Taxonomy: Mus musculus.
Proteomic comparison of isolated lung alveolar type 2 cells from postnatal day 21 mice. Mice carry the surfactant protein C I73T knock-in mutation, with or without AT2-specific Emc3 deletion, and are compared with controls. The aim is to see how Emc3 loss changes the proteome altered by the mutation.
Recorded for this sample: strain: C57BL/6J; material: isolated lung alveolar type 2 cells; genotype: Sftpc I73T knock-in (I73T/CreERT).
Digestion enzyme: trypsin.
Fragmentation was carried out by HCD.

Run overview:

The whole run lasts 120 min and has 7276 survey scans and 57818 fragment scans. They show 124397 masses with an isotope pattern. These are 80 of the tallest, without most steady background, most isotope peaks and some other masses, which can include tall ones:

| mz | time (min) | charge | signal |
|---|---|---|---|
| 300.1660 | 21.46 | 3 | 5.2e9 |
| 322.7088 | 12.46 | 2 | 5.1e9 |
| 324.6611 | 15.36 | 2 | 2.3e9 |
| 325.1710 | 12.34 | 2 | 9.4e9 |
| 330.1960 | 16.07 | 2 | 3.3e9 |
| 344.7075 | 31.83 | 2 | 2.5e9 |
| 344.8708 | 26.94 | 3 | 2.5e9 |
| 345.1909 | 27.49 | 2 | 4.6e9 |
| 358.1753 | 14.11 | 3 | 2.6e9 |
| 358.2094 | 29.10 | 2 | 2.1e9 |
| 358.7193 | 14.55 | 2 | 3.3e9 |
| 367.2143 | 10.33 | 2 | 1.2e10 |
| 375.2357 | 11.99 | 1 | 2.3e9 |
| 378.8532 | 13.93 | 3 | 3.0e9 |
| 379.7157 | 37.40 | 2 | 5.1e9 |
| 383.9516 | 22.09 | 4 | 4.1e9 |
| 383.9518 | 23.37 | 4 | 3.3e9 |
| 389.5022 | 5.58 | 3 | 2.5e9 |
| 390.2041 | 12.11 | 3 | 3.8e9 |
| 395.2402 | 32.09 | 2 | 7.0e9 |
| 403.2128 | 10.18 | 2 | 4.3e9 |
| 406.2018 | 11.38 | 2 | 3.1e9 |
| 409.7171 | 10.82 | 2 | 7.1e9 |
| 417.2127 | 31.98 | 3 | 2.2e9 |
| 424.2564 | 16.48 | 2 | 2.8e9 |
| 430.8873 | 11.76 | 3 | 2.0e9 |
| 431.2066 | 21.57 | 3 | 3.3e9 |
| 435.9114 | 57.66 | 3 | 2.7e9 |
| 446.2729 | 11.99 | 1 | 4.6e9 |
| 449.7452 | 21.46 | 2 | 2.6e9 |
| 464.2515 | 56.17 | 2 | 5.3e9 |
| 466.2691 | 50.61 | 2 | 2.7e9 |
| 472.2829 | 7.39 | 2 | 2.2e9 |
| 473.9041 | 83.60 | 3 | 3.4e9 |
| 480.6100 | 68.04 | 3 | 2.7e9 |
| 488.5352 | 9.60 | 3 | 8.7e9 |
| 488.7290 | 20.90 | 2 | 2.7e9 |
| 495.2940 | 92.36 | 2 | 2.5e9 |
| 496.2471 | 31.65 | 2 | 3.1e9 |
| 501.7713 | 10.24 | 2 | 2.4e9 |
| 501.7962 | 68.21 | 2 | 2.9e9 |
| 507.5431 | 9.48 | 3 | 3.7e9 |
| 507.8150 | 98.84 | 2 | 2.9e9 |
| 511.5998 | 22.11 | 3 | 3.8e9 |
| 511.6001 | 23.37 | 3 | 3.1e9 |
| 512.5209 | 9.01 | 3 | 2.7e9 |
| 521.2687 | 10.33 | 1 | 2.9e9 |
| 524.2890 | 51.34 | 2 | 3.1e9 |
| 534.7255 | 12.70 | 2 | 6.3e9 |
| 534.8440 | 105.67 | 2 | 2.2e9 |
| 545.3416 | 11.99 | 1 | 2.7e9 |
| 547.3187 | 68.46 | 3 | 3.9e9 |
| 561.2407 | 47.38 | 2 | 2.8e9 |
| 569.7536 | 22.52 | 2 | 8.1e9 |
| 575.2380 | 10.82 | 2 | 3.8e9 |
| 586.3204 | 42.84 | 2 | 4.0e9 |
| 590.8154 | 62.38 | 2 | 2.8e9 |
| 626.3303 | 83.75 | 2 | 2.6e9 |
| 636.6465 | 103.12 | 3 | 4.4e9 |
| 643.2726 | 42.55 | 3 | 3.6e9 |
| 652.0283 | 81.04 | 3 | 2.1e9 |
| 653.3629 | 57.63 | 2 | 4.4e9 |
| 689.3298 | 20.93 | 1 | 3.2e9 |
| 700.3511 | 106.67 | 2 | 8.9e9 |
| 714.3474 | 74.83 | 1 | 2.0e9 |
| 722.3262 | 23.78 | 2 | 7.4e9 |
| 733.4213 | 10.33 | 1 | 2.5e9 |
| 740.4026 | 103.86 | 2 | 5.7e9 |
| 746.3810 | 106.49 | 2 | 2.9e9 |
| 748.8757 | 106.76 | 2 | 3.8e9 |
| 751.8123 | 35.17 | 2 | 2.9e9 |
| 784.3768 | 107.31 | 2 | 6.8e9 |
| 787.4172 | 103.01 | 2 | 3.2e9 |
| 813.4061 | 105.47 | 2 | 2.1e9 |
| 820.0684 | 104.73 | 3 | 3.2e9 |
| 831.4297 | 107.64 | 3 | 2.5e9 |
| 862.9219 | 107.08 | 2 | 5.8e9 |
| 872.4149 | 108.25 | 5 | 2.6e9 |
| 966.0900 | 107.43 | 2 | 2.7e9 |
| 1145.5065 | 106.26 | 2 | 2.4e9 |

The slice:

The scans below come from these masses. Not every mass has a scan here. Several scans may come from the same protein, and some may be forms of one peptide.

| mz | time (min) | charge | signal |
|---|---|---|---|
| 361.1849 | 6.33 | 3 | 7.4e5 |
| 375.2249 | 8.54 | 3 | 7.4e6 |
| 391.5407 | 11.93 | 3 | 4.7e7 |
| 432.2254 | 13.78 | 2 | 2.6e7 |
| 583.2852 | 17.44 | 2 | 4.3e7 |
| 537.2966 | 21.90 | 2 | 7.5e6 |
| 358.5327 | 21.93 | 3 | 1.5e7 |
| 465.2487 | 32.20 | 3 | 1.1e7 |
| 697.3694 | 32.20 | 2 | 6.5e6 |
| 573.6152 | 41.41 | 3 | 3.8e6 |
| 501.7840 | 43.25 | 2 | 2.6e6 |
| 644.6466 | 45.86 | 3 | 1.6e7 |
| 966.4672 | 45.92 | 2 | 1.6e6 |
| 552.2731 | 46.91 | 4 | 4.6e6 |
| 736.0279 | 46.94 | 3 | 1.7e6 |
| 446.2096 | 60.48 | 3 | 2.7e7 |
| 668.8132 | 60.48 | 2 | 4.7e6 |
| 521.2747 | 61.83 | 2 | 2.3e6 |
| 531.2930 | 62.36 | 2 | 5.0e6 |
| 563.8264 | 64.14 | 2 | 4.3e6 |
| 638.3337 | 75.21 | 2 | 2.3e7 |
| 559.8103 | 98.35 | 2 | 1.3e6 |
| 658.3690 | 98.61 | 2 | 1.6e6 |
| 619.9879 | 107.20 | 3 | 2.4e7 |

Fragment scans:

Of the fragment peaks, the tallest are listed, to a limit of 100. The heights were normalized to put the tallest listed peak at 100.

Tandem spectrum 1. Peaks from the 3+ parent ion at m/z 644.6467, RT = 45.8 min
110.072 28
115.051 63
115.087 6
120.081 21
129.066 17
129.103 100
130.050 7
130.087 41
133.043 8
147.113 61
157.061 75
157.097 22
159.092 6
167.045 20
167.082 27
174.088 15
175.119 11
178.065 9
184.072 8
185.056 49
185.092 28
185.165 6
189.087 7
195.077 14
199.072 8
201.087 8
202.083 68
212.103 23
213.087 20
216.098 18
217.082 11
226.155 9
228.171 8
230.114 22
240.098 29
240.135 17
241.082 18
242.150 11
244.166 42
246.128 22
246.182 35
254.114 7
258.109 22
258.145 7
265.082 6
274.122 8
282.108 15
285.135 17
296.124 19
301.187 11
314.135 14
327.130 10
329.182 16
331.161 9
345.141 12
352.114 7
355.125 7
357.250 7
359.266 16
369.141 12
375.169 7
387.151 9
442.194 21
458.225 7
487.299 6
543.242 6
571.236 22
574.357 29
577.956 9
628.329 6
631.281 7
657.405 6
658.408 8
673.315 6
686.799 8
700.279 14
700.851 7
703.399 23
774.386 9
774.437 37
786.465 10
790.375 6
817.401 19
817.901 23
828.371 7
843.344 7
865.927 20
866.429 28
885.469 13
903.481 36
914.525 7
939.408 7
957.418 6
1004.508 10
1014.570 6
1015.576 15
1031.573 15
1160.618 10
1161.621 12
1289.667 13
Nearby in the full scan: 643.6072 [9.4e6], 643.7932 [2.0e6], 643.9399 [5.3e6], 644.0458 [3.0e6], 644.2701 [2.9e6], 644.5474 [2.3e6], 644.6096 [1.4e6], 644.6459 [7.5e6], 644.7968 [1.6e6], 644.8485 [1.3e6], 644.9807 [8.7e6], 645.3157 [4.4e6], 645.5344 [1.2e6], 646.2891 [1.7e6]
What it could be:
- SNPSEQEEKEAESQLVK: confident
From: DnaJ homolog subfamily C member 3 (Dnajc3, Q91YW3)
Interpreted peaks: 129.103 [y1-H2O], 202.083 [b2], 147.113 [y1], 185.056 [b2-NH3], 244.166 [y4++], 130.087 [y1-NH3], 774.437 [y7], 903.481 [y8], 246.182 [y2], 574.357 [y5], 866.429 [y15++ 13C], 703.399 [y6], 817.901 [y14++ 13C], 571.236 [b10-NH3++], 442.194 [int. PSEQ], 865.927 [y15++], 296.124 [int. PSE-H2O], 817.401 [y14++], 329.182 [int. KEA], 359.266 [y3], 174.088 [a2], 282.108 [b3-NH3], 1031.573 [y9], 314.135 [int. PSE], 700.279 [int. PSEQEE], 1289.667 [y11], 885.469 [y8-H2O], 345.141 [int. SEQ], 369.141 [b4-NH3], 1161.621 [y10 13C], 1160.618 [y10], 327.130 [int. SEQ-H2O], 387.151 [int. EQE], 184.072 [b2-H2O], 228.171 [y2-H2O], 700.851 [y12-NH3++], 458.225 [int. EKEA]

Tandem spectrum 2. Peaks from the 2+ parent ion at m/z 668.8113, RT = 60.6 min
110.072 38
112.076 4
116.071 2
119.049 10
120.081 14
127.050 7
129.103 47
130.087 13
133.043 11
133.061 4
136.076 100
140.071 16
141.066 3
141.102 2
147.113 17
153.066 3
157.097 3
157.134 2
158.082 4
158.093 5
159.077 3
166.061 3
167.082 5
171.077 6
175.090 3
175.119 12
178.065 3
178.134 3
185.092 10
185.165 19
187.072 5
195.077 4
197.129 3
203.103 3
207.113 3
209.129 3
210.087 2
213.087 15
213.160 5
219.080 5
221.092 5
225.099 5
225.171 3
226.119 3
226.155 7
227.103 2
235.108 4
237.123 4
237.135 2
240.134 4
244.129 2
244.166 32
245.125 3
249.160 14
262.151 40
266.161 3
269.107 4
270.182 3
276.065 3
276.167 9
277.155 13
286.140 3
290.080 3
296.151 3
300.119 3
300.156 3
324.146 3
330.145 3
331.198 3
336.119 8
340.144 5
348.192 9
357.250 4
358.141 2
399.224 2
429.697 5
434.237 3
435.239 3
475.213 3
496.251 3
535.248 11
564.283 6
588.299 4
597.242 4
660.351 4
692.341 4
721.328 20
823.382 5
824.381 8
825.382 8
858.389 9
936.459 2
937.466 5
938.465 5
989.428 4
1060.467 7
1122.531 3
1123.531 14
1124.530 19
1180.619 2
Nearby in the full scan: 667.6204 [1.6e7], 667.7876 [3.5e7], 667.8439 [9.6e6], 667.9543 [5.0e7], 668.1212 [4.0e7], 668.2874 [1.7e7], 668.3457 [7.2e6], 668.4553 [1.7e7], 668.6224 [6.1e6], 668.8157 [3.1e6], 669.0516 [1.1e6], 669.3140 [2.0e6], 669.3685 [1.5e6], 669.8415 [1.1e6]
What it could be:
- IYAMHWGTDSR: confident
From: Guanine nucleotide-binding protein G(I)/G(S)/G(T) subunit beta-2 (Gnb2, P62880) (or a close relative)
Interpreted peaks: 136.076 [Y immonium], 262.151 [y2], 110.072 [H immonium], 721.328 [y6], 249.160 [a2], 277.155 [b2], 175.119 [y1], 535.248 [y5], 348.192 [b3], 858.389 [y7], 1060.467 [y9], 340.144 [int. AMH], 158.093 [y1-NH3], 429.697 [y7++], 989.428 [y8], 245.125 [y2-NH3]

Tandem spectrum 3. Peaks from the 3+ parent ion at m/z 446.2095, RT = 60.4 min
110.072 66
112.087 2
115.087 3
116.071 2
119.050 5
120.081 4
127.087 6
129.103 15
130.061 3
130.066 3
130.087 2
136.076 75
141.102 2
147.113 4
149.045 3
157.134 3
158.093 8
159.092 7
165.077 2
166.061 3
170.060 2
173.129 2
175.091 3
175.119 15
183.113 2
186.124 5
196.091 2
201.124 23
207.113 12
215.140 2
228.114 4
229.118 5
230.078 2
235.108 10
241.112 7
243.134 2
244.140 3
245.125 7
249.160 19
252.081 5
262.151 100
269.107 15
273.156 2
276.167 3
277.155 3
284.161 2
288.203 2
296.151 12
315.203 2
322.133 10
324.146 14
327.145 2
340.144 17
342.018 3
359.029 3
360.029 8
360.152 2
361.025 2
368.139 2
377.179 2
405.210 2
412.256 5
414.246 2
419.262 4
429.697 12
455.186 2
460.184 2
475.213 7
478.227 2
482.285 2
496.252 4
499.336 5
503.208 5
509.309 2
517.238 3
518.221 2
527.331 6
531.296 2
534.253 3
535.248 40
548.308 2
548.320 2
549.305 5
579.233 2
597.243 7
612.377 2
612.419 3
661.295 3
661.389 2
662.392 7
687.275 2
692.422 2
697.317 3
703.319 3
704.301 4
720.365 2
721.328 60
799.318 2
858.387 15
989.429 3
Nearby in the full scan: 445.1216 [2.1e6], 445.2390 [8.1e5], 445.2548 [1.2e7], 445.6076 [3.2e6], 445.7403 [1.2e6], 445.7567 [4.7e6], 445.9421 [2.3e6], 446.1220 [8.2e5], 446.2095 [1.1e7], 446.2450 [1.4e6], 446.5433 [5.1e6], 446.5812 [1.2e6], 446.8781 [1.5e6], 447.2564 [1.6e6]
Same neutral mass as scan 2, at another charge and at about the same time. The peaks in common include scan 2's b2, y1, y2, y5, y6, y7, y7++ and y8.
What it could be:
- IYAMHWGTDSR: confident
From: Guanine nucleotide-binding protein G(I)/G(S)/G(T) subunit beta-2 (Gnb2, P62880) (or a close relative)
Interpreted peaks: 262.151 [y2], 136.076 [Y immonium], 110.072 [H immonium], 721.328 [y6], 535.248 [y5], 249.160 [a2], 340.144 [int. AMH], 175.119 [y1], 858.387 [y7], 269.107 [int. MH], 324.146 [int. HW], 207.113 [int. YA-CO], 296.151 [int. HW-CO], 429.697 [y7++], 235.108 [int. YA], 158.093 [y1-NH3], 159.092 [W immonium], 245.125 [y2-NH3], 241.112 [int. MH-CO], 503.208 [int. YAMH], 704.301 [y6-NH3], 989.429 [y8], 277.155 [b2], 703.319 [y6-H2O], 244.140 [y2-H2O], 517.238 [y5-H2O], 455.186 [int. MHW], 460.184 [int. WGTD], 478.227 [y4], 518.221 [y5-NH3], 112.087 [R-NH3 immonium], 377.179 [y3], 360.152 [y3-NH3]
Looks chimeric with: GKLEAIITPPPAK (3+, m/z 445.61): 147.113 [y1], 186.124 [b2], 315.203 [y3], 412.256 [y4], 509.309 [y5], 612.377 [b6]

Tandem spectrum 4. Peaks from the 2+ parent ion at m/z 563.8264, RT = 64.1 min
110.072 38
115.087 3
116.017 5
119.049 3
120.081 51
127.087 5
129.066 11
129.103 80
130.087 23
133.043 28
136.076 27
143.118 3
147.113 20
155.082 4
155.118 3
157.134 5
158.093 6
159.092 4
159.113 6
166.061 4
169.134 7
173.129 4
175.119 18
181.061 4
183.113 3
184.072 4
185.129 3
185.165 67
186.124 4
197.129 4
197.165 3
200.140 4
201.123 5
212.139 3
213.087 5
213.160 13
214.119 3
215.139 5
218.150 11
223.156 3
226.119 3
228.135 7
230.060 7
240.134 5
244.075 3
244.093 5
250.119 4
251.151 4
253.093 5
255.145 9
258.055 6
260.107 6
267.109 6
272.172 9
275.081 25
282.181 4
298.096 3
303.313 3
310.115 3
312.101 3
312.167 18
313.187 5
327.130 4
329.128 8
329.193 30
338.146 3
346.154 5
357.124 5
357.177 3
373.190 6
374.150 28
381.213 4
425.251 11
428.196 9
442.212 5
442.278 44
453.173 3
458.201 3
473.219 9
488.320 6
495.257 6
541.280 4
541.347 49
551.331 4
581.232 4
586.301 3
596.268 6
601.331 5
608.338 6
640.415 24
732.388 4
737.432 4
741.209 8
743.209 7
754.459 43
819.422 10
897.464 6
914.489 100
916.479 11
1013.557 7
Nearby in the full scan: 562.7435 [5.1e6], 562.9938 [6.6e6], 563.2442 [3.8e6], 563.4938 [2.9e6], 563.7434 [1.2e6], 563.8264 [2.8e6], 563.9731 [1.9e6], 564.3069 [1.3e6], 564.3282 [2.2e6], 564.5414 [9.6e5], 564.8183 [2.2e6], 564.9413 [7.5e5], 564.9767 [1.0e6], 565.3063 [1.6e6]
What it could be:
- LVC(+57.02)NVVLGPR: confident
From: Dynein light chain Tctex-type 4 (Dynlt4, Q8CDY7)
Interpreted peaks: 914.489 [y8], 185.165 [a2], 541.347 [y5], 442.278 [y4], 754.459 [y7], 329.193 [y3], 133.043 [C(cam) immonium], 374.150 [int. VC(+57.02)N], 275.081 [int. C(+57.02)N], 640.415 [y6], 312.167 [y3-NH3], 175.119 [y1], 213.160 [b2], 425.251 [y4-NH3], 255.145 [y2-NH3], 272.172 [y2], 473.219 [int. VC(+57.02)NV], 1013.557 [y9], 373.190 [b3], 897.464 [y8-NH3], 260.107 [int. VC(+57.02)], 158.093 [y1-NH3], 313.187 [int. NVV], 127.087 [int. GP-CO], 737.432 [y7-NH3], 155.082 [int. GP], 186.124 [int. NV-CO], 214.119 [int. NV], 586.301 [b5]

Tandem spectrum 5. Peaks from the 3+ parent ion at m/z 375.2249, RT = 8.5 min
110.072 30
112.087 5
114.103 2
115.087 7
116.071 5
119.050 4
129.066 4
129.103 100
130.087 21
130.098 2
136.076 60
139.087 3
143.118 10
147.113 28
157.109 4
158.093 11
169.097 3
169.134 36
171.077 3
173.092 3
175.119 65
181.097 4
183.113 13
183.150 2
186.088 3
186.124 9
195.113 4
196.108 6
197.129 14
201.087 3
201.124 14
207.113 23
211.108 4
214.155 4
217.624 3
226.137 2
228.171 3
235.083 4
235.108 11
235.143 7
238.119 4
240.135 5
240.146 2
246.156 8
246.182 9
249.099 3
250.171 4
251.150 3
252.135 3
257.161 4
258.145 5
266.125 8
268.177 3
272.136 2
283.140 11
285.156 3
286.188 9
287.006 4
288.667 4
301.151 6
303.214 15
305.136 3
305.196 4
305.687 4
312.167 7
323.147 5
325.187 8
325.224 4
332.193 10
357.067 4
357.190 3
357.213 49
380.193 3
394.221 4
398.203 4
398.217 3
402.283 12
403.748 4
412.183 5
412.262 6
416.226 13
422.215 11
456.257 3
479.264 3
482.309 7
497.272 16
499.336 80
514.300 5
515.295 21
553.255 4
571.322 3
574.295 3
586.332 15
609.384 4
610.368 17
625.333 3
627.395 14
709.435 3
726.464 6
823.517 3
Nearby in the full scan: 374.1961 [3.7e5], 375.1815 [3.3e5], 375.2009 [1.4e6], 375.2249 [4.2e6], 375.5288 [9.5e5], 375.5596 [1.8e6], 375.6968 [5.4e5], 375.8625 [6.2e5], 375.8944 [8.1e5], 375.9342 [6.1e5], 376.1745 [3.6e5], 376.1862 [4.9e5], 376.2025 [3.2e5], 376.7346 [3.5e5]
What it could be:
- DGKPVQPVKR: confident
From: Zinc finger matrin-type protein 2 (Zmat2, Q9CPW7)
Interpreted peaks: 499.336 [y4], 175.119 [y1], 610.368 [y5-NH3], 497.272 [b5], 303.214 [y2], 627.395 [y5], 402.283 [y3], 283.140 [b3-H2O], 158.093 [y1-NH3], 286.188 [y2-NH3], 325.187 [int. PVQ], 482.309 [y4-NH3], 726.464 [y6], 301.151 [b3], 412.262 [y7++], 240.135 [b5-H2O++], 112.087 [R-NH3 immonium], 325.224 [int. KPV], 250.171 [y4++], 305.687 [y5-NH3++], 398.203 [b4], 403.748 [y7-NH3++], 157.109 [y1-H2O], 709.435 [y6-NH3], 479.264 [b5-H2O], 380.193 [b4-H2O], 625.333 [b6], 823.517 [y7]

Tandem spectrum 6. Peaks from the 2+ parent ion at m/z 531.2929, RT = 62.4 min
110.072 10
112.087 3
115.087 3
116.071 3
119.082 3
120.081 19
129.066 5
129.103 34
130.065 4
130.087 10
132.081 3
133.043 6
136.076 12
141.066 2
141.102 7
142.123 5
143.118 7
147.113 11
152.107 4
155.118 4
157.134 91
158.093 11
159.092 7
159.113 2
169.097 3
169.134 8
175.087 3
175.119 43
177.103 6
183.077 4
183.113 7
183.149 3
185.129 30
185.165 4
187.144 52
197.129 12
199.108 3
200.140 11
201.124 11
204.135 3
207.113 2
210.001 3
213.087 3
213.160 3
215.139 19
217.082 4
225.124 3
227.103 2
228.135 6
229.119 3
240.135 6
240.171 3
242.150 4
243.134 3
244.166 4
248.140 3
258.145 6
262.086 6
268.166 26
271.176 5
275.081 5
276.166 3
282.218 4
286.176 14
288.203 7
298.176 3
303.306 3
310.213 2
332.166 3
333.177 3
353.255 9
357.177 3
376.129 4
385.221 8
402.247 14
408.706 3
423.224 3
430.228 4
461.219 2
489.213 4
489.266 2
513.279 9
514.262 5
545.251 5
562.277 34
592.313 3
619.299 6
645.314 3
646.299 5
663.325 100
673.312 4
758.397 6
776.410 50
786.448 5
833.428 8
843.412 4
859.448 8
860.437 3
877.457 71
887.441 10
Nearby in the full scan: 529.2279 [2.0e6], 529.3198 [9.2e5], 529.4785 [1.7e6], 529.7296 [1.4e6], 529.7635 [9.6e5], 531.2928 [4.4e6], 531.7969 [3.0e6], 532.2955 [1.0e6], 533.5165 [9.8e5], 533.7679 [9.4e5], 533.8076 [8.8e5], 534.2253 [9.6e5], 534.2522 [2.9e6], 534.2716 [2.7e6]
What it could be:
- ALTLTC(+57.02)NLR: confident
From: Villin-like protein (Vill, Q91YD6)
Interpreted peaks: 663.325 [y5], 157.134 [a2], 877.457 [y7], 187.144 [int. LT-CO], 776.410 [y6], 175.119 [y1], 562.277 [y4], 185.129 [b2], 268.166 [b3-H2O], 215.139 [int. LT], 402.247 [y3], 286.176 [b3], 197.129 [int. LT-H2O], 158.093 [y1-NH3], 200.140 [int. NL-CO], 385.221 [y3-NH3], 859.448 [y7-H2O], 288.203 [y2], 262.086 [int. TC(+57.02)], 133.043 [C(cam) immonium], 228.135 [int. NL], 758.397 [y6-H2O], 545.251 [y4-NH3], 646.299 [y5-NH3], 275.081 [int. C(+57.02)N], 271.176 [y2-NH3], 376.129 [int. TC(+57.02)N], 489.213 [int. LTC(+57.02)N], 430.228 [y7-H2O++], 645.314 [y5-H2O], 860.437 [y7-NH3], 332.166 [y5++], 112.087 [R-NH3 immonium]

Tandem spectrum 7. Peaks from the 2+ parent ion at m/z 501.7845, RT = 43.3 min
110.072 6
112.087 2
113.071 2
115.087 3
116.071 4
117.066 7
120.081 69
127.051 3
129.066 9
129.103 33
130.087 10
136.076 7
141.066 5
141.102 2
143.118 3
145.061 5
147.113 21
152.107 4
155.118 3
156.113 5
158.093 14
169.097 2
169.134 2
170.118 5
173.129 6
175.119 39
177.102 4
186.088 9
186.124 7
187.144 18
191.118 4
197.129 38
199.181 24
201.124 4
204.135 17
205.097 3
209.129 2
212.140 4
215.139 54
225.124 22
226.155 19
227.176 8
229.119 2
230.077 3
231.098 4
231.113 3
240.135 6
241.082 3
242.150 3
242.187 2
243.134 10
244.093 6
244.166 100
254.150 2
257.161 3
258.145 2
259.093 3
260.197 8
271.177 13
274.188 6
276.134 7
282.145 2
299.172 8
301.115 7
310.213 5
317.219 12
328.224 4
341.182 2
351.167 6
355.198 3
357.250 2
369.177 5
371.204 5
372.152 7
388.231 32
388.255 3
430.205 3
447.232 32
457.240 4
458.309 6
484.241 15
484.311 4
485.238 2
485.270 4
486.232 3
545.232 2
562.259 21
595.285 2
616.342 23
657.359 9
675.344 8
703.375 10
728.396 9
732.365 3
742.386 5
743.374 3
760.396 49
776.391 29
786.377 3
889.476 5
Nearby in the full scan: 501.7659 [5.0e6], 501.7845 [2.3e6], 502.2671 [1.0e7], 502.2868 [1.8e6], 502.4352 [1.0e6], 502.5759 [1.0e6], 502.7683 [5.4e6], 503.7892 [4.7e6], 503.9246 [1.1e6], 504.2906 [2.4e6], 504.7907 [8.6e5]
What it could be:
- ILTIDGGGTR: confident
From: Calcium-independent phospholipase A2-gamma (Pnpla8, Q8K1N1)
Interpreted peaks: 175.119 [y1], 447.232 [y5], 776.391 [y8], 199.181 [a2], 562.259 [y6], 158.093 [y1-NH3], 227.176 [b2], 675.344 [y7], 889.476 [y9], 310.213 [b3-H2O], 328.224 [b3], 430.205 [y5-NH3], 545.232 [y6-NH3], 112.087 [R-NH3 immonium]

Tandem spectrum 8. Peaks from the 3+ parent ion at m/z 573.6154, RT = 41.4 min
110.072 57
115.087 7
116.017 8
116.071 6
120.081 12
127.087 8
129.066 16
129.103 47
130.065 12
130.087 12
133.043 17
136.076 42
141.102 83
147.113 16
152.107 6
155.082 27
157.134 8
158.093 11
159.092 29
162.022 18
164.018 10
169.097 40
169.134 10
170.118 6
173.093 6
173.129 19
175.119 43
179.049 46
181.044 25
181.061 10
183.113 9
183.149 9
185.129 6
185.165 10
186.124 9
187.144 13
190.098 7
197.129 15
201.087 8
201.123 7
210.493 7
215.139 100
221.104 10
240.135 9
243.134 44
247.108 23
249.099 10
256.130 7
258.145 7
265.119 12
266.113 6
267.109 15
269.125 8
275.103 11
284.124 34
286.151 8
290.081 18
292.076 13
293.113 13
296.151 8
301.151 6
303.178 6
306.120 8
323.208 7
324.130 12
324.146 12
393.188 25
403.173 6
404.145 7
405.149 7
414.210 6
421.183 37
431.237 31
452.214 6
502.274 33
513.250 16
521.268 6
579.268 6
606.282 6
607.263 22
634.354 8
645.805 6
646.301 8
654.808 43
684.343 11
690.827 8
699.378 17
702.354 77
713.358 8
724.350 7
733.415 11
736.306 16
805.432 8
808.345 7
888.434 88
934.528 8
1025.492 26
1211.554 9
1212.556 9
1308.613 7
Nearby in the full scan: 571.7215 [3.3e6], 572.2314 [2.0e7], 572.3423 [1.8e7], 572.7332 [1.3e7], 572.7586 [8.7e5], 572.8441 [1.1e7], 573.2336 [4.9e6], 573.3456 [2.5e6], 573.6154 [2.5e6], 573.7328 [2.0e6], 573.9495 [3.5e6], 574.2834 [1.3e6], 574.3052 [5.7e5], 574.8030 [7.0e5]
What it could be:
- LEPAPGEHWEAAGAQR: confident
From: Dynein light chain Tctex-type 4 (Dynlt4, Q8CDY7)
Interpreted peaks: 215.139 [a2], 888.434 [y8], 702.354 [y7], 110.072 [H immonium], 243.134 [b2], 654.808 [y12++], 175.119 [y1], 421.183 [int. PGEH], 284.124 [int. PGE], 502.274 [y5], 431.237 [y4], 159.092 [W immonium], 1025.492 [y9], 607.263 [int. PGEHW], 736.306 [int. PGEHWE], 513.250 [y9++], 324.130 [int. GEH], 684.343 [y7-H2O], 158.093 [y1-NH3], 1212.556 [y11 13C], 1211.554 [y11], 646.301 [y12-NH3++], 286.151 [y2-NH3], 306.120 [int. GEH-H2O], 1308.613 [y12], 266.113 [int. PGE-H2O], 303.178 [y2], 452.214 [int. PAPGE], 414.210 [y4-NH3], 645.805 [y12-H2O++], 606.282 [y11++]

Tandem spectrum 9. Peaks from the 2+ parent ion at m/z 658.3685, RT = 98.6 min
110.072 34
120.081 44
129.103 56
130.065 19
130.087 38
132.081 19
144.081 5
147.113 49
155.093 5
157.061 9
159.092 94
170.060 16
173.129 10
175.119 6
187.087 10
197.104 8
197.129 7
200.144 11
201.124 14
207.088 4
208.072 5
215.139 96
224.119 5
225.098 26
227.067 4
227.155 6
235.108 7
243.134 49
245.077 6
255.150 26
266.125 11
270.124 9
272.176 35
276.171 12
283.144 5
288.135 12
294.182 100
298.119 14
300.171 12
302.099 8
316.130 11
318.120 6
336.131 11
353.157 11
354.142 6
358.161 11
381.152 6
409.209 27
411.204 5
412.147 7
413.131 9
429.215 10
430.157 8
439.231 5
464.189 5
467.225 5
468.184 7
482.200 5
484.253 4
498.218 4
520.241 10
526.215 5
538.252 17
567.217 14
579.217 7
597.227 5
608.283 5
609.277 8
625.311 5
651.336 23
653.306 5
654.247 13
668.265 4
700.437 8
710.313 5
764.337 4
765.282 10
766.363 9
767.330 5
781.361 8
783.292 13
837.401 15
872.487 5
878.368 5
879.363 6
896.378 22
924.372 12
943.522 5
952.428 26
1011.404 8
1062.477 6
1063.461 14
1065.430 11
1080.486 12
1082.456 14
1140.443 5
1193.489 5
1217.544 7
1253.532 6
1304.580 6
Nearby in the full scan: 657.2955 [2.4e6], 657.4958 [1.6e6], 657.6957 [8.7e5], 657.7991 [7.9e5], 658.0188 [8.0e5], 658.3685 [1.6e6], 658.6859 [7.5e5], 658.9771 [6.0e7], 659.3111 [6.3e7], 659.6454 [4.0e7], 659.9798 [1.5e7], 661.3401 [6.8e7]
What it could be: unidentified
Part of the spectrum fits: IEWLESHQDADIEDFK (3+, m/z 658.98): 147.113 [y1], 243.134 [b2], 294.182 [y2], 409.209 [y3], 429.215 [b3], 538.252 [y4], 651.336 [y5], 766.363 [y6], 837.401 [y7], 952.428 [y8], 1080.486 [y9], 1217.544 [y10], 1304.580 [y11]

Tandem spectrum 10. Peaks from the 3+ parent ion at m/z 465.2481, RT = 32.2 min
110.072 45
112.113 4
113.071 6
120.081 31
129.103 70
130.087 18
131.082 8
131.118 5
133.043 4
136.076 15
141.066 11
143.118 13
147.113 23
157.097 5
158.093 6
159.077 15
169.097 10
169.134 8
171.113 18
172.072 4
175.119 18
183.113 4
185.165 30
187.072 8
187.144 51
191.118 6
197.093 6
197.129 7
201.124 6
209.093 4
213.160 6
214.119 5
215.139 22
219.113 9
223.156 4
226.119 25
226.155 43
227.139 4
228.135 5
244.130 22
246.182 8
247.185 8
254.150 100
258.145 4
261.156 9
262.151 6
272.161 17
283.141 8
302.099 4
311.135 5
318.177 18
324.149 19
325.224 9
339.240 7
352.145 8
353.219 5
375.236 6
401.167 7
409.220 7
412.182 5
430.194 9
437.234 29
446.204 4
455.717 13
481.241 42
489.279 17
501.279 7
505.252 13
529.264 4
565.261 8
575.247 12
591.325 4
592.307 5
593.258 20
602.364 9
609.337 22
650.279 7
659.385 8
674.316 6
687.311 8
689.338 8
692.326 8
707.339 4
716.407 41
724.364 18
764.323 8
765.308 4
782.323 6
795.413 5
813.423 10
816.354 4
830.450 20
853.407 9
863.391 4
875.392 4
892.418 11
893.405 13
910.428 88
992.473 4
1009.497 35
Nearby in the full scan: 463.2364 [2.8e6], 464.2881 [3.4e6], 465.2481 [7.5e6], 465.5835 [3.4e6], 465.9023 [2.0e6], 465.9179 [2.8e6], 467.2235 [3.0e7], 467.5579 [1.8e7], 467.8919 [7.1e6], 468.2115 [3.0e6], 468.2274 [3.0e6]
What it could be:
- IGTLVGEDKYGNK: probable
From: NADH dehydrogenase [ubiquinone] 1 alpha subcomplex subunit 12 (Ndufa12, Q7TMF3)
Interpreted peaks: 254.150 [b3-H2O], 910.428 [y8], 129.103 [y1-H2O], 481.241 [y4], 1009.497 [y9], 147.113 [y1], 609.337 [y5], 244.130 [y2-NH3], 171.113 [b2], 724.364 [y6], 130.087 [y1-NH3], 318.177 [y3], 272.161 [b3], 136.076 [Y immonium], 893.405 [y8-NH3], 505.252 [y9++], 455.717 [y8++], 143.118 [a2], 892.418 [y8-H2O], 853.407 [y7], 430.194 [int. GEDK], 261.156 [y2], 131.082 [y2++], 401.167 [int. VGED], 592.307 [y5-NH3], 992.473 [y9-NH3], 707.339 [y6-NH3], 302.099 [int. GED]

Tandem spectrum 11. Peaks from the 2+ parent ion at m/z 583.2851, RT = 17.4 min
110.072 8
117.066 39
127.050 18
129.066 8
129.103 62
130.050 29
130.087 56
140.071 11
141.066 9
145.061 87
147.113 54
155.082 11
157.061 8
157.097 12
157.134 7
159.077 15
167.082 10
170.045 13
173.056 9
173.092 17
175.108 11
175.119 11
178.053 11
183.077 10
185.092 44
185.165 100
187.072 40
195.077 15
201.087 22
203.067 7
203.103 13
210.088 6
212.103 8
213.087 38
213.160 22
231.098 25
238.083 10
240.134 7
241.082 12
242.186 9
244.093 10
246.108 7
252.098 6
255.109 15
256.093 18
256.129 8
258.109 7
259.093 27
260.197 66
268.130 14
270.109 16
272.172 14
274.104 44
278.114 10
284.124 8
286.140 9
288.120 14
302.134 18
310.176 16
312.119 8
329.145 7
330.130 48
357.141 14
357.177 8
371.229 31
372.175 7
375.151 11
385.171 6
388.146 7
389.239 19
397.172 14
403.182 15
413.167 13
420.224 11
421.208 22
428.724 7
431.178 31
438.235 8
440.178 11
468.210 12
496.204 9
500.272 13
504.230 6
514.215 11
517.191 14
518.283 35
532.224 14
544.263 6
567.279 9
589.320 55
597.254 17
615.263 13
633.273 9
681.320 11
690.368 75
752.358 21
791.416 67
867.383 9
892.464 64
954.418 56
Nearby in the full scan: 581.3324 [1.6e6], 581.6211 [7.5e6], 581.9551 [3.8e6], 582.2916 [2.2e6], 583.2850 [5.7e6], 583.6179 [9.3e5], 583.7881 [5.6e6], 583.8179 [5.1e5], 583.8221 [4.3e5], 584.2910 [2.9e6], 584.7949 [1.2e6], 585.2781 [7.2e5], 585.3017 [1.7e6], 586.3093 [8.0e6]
What it could be:
- SGETTTAEEIK: confident
From: Medium-chain acyl-CoA ligase ACSF2, mitochondrial (Acsf2, Q8VCW8)
Interpreted peaks: 145.061 [b2], 690.368 [y6], 791.416 [y7], 260.197 [y2], 892.464 [y8], 129.103 [y1-H2O], 130.087 [y1-NH3], 589.320 [y5], 147.113 [y1], 330.130 [int. AEE], 274.104 [b3], 117.066 [a2], 518.283 [y4], 371.229 [y3-H2O], 431.178 [int. TAEE], 389.239 [y3], 127.050 [b2-H2O], 302.134 [int. TAE], 256.093 [b3-H2O], 270.109 [int. GET-H2O], 403.182 [int. TTAE], 357.141 [b4-H2O], 288.120 [int. GET], 500.272 [y4-H2O], 375.151 [b4], 242.186 [y2-H2O], 284.124 [int. TAE-H2O], 312.119 [int. AEE-H2O], 372.175 [int. EEI], 246.108 [a3]

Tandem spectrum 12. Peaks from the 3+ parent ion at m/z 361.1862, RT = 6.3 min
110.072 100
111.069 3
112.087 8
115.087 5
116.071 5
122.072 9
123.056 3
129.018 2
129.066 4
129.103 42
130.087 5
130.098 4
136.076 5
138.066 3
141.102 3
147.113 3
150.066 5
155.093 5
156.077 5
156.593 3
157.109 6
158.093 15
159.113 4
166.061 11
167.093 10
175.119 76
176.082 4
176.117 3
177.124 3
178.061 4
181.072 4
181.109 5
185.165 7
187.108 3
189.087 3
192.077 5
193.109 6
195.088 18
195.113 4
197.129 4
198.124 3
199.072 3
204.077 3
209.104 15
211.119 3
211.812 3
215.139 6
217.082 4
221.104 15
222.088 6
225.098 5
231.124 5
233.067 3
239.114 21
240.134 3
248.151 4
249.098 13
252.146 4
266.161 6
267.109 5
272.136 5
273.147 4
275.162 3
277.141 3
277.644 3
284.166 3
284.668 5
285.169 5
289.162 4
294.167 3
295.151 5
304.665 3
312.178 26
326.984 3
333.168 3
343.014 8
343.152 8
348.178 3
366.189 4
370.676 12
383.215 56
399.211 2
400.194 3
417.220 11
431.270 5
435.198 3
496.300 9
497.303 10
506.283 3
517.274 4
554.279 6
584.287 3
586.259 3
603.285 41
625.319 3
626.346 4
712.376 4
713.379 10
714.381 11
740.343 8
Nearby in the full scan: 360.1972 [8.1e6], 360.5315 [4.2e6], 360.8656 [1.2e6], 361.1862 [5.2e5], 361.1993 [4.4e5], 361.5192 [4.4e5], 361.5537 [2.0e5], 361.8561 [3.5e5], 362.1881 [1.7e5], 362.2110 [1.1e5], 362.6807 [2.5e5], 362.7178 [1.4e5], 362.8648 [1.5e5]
What it could be:
- VIEHGEQNR: confident
From: Rho GTPase-activating protein 27 (Arhgap27, A2AB59)
Interpreted peaks: 110.072 [H immonium], 175.119 [y1], 603.285 [y5], 158.093 [y1-NH3], 370.676 [y6++], 417.220 [y3], 740.343 [y6], 112.087 [R-NH3 immonium], 185.165 [a2], 157.109 [y1-H2O], 272.136 [y2-NH3], 289.162 [y2], 400.194 [y3-NH3], 240.134 [b4++], 435.198 [y7++], 586.259 [y5-NH3], 333.168 [b6++], 399.211 [y3-H2O]

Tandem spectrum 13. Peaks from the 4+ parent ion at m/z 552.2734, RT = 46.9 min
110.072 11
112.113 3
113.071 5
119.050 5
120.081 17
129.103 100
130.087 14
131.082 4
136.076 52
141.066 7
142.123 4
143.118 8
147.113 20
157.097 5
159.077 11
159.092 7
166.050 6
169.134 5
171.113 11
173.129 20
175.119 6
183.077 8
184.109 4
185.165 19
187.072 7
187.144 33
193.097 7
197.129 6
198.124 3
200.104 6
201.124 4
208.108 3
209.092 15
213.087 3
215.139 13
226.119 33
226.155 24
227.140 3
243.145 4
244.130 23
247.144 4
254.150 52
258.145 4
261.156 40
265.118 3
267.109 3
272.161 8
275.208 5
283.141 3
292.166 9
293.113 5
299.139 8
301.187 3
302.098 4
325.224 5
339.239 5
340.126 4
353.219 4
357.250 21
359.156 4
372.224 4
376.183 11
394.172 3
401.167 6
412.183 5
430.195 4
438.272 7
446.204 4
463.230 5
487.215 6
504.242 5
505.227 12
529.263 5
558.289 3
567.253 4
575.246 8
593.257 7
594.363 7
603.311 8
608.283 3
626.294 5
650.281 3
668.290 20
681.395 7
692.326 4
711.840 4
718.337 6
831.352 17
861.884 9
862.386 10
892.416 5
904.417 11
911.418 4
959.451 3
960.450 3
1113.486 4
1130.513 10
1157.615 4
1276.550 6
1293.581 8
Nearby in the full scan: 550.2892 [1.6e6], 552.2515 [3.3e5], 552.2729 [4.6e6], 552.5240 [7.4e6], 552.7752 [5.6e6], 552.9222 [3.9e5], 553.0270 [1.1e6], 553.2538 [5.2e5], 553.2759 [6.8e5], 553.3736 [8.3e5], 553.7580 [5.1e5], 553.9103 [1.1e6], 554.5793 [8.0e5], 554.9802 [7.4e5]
Compared with scan 10, the neutral mass is about 812.34 Da heavier. Recurring here: scan 10's b2, b3, y1, y2 and y2++. Moved by the same mass, divided by the ion's charge: scan 10's y3 to 1130.513 (y9 here), y4 to 1293.581 (y10 here), y8++ to 861.884 (y14++ here), y9++ to 911.418 (y15++ here).
What it could be:
- IGTLVGEDKYGNKYYEDNK: confident
From: NADH dehydrogenase [ubiquinone] 1 alpha subcomplex subunit 12 (Ndufa12, Q7TMF3)
Interpreted peaks: 129.103 [y1-H2O], 136.076 [Y immonium], 254.150 [b3-H2O], 261.156 [y2], 244.130 [y2-NH3], 668.290 [y5], 147.113 [y1], 831.352 [y6], 130.087 [y1-NH3], 505.227 [y4], 376.183 [y3], 171.113 [b2], 862.386 [y14++ 13C], 1130.513 [y9], 861.884 [y14++], 1293.581 [y10], 272.161 [b3], 143.118 [a2], 401.167 [int. VGED], 487.215 [y4-H2O], 1276.550 [y10-NH3], 463.230 [int. KYGN], 430.195 [int. GEDK], 1113.486 [y9-NH3], 302.098 [int. GED], 359.156 [y3-NH3], 131.082 [y2++], 243.145 [y2-H2O], 911.418 [y15++], 650.281 [y5-H2O], 960.450 [y7 13C], 959.451 [y7], 558.289 [b11-H2O++]

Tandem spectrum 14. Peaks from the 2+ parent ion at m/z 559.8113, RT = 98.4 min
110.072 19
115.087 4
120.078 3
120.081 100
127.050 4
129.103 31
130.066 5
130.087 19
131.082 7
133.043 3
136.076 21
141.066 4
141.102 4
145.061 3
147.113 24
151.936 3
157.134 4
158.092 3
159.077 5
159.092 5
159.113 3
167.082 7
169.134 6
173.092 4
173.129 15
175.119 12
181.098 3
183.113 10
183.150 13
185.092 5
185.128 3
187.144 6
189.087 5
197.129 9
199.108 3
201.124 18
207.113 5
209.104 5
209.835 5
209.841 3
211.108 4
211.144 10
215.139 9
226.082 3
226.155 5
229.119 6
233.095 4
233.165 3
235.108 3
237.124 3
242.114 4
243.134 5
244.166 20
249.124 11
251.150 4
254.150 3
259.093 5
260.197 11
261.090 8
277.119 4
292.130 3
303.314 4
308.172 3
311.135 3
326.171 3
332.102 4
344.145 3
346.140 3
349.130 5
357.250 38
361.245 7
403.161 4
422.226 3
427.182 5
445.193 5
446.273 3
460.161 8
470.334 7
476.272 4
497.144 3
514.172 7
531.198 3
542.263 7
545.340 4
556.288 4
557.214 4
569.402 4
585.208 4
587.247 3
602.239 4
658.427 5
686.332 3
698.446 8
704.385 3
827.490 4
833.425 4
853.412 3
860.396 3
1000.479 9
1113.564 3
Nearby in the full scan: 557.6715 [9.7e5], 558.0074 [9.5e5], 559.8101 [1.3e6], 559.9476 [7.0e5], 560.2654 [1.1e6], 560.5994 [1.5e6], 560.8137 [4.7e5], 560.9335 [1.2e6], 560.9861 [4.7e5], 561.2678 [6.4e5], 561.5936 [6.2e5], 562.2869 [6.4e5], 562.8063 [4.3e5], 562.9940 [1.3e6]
What it could be:
- GSFEEVLPLK: confident
From: Ras-related and estrogen-regulated growth inhibitor (Rerg, Q8R367)
Interpreted peaks: 120.081 [F immonium], 357.250 [y3], 129.103 [y1-H2O], 147.113 [y1], 130.087 [y1-NH3], 260.197 [y2], 698.446 [y6], 470.334 [y4], 403.161 [b4-H2O], 569.402 [y5], 127.050 [b2-H2O], 827.490 [y7], 145.061 [b2], 292.130 [b3]
Looks chimeric with: C(+57.02)GNQAAIMELDDTLK (3+, m/z 560.27): 332.102 [b3], 361.245 [y3], 460.161 [b4], 476.272 [y4], 531.198 [b5], 602.239 [b6], 704.385 [y6], 833.425 [y7]

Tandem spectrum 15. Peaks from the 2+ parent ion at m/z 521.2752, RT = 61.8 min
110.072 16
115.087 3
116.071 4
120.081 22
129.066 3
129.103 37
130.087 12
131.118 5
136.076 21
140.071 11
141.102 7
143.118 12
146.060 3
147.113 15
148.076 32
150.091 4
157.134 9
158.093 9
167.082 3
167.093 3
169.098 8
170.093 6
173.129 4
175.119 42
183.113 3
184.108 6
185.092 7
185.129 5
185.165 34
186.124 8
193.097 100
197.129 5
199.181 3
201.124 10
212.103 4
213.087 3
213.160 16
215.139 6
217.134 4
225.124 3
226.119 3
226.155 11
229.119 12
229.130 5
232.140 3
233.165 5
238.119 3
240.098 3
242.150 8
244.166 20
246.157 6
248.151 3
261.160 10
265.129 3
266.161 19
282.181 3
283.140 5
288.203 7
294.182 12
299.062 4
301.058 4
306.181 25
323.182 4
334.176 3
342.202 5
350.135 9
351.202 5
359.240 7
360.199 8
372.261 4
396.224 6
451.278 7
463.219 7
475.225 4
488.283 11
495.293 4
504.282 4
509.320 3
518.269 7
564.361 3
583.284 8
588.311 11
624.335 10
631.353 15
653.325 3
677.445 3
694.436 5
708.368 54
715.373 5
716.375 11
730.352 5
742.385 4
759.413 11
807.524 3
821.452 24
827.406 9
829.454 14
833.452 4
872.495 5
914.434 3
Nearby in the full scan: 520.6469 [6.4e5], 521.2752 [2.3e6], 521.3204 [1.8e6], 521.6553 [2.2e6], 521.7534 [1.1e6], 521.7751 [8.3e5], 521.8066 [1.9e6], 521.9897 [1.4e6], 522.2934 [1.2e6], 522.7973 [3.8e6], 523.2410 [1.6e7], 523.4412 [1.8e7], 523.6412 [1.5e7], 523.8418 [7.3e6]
What it could be: unassigned

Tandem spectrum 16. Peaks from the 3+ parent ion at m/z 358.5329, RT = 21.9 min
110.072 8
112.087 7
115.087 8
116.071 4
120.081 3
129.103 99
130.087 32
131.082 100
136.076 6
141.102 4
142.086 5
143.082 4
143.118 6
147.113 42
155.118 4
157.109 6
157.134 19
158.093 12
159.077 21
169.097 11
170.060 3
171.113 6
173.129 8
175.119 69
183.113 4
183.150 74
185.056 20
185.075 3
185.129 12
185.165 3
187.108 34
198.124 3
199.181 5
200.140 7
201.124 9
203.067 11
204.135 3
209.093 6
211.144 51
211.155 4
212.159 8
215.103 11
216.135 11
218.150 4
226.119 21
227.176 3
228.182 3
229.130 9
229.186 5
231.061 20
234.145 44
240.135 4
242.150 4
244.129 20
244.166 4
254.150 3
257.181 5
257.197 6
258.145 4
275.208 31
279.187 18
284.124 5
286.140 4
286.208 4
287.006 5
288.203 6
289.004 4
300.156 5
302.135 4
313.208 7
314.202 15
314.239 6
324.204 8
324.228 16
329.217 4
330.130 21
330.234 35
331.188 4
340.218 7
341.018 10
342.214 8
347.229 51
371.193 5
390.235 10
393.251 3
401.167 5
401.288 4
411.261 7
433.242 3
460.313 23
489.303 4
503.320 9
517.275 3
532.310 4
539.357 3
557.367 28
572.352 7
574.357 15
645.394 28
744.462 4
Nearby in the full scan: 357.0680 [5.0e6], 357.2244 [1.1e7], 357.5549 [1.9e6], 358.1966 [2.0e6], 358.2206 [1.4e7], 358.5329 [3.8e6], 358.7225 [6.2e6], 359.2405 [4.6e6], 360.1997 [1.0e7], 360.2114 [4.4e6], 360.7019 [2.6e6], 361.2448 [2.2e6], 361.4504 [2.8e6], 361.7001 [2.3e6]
What it could be:
- VDDVAALDKK: confident
From: Glycogen phosphorylase, liver form (Pygl, Q9ET01)
Interpreted peaks: 129.103 [y1-H2O], 147.113 [y1], 187.108 [a2], 130.087 [y1-NH3], 275.208 [y2], 645.394 [y6], 330.130 [b3], 574.357 [y5], 215.103 [b2], 390.235 [y3], 503.320 [y4], 257.197 [y2-H2O], 302.135 [a3], 744.462 [y7]

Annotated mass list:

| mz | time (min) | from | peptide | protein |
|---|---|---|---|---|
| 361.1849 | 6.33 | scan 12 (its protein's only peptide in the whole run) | VIEHGEQNR | Arhgap27 (rests on one peptide) |
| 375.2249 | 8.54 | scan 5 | DGKPVQPVKR | Zmat2 |
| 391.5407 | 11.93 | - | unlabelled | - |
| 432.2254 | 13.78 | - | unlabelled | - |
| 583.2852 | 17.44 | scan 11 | SGETTTAEEIK | Acsf2 |
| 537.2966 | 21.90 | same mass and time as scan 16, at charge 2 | VDDVAALDKK | Pygl |
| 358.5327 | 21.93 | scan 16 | VDDVAALDKK | Pygl |
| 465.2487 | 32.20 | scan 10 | IGTLVGEDKYGNK | Ndufa12 |
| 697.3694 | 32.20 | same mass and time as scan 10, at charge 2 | IGTLVGEDKYGNK | Ndufa12 |
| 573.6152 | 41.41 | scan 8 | LEPAPGEHWEAAGAQR | Dynlt4 |
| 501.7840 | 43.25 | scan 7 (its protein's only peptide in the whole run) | ILTIDGGGTR | Pnpla8 (rests on one peptide) |
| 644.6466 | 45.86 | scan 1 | SNPSEQEEKEAESQLVK | Dnajc3 |
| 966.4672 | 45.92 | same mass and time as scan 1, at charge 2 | SNPSEQEEKEAESQLVK | Dnajc3 |
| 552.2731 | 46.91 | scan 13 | IGTLVGEDKYGNKYYEDNK | Ndufa12 |
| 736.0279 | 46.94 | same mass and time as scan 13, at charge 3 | IGTLVGEDKYGNKYYEDNK | Ndufa12 |
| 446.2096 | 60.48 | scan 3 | IYAMHWGTDSR | Gnb2 (or a close relative) |
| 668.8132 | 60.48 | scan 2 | IYAMHWGTDSR | Gnb2 (or a close relative) |
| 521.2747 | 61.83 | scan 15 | unlabelled | - |
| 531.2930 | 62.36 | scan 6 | ALTLTC(+57.02)NLR | Vill |
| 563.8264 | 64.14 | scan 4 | LVC(+57.02)NVVLGPR | Dynlt4 |
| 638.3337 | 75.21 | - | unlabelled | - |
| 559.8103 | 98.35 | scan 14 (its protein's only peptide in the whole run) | GSFEEVLPLK | Rerg (rests on one peptide) |
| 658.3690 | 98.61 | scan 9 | unlabelled | - |
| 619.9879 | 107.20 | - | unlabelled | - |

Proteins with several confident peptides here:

- Scans 4 and 8: 2 peptides of Dynein light chain Tctex-type 4 (Dynlt4, Q8CDY7). These scans cover residues 108-123 and 168-177 of its 219 residues.
- Scans 10 and 13: 2 peptides of NADH dehydrogenase [ubiquinone] 1 alpha subcomplex subunit 12 (Ndufa12, Q7TMF3). These scans cover residues 35-53 of its 145 residues.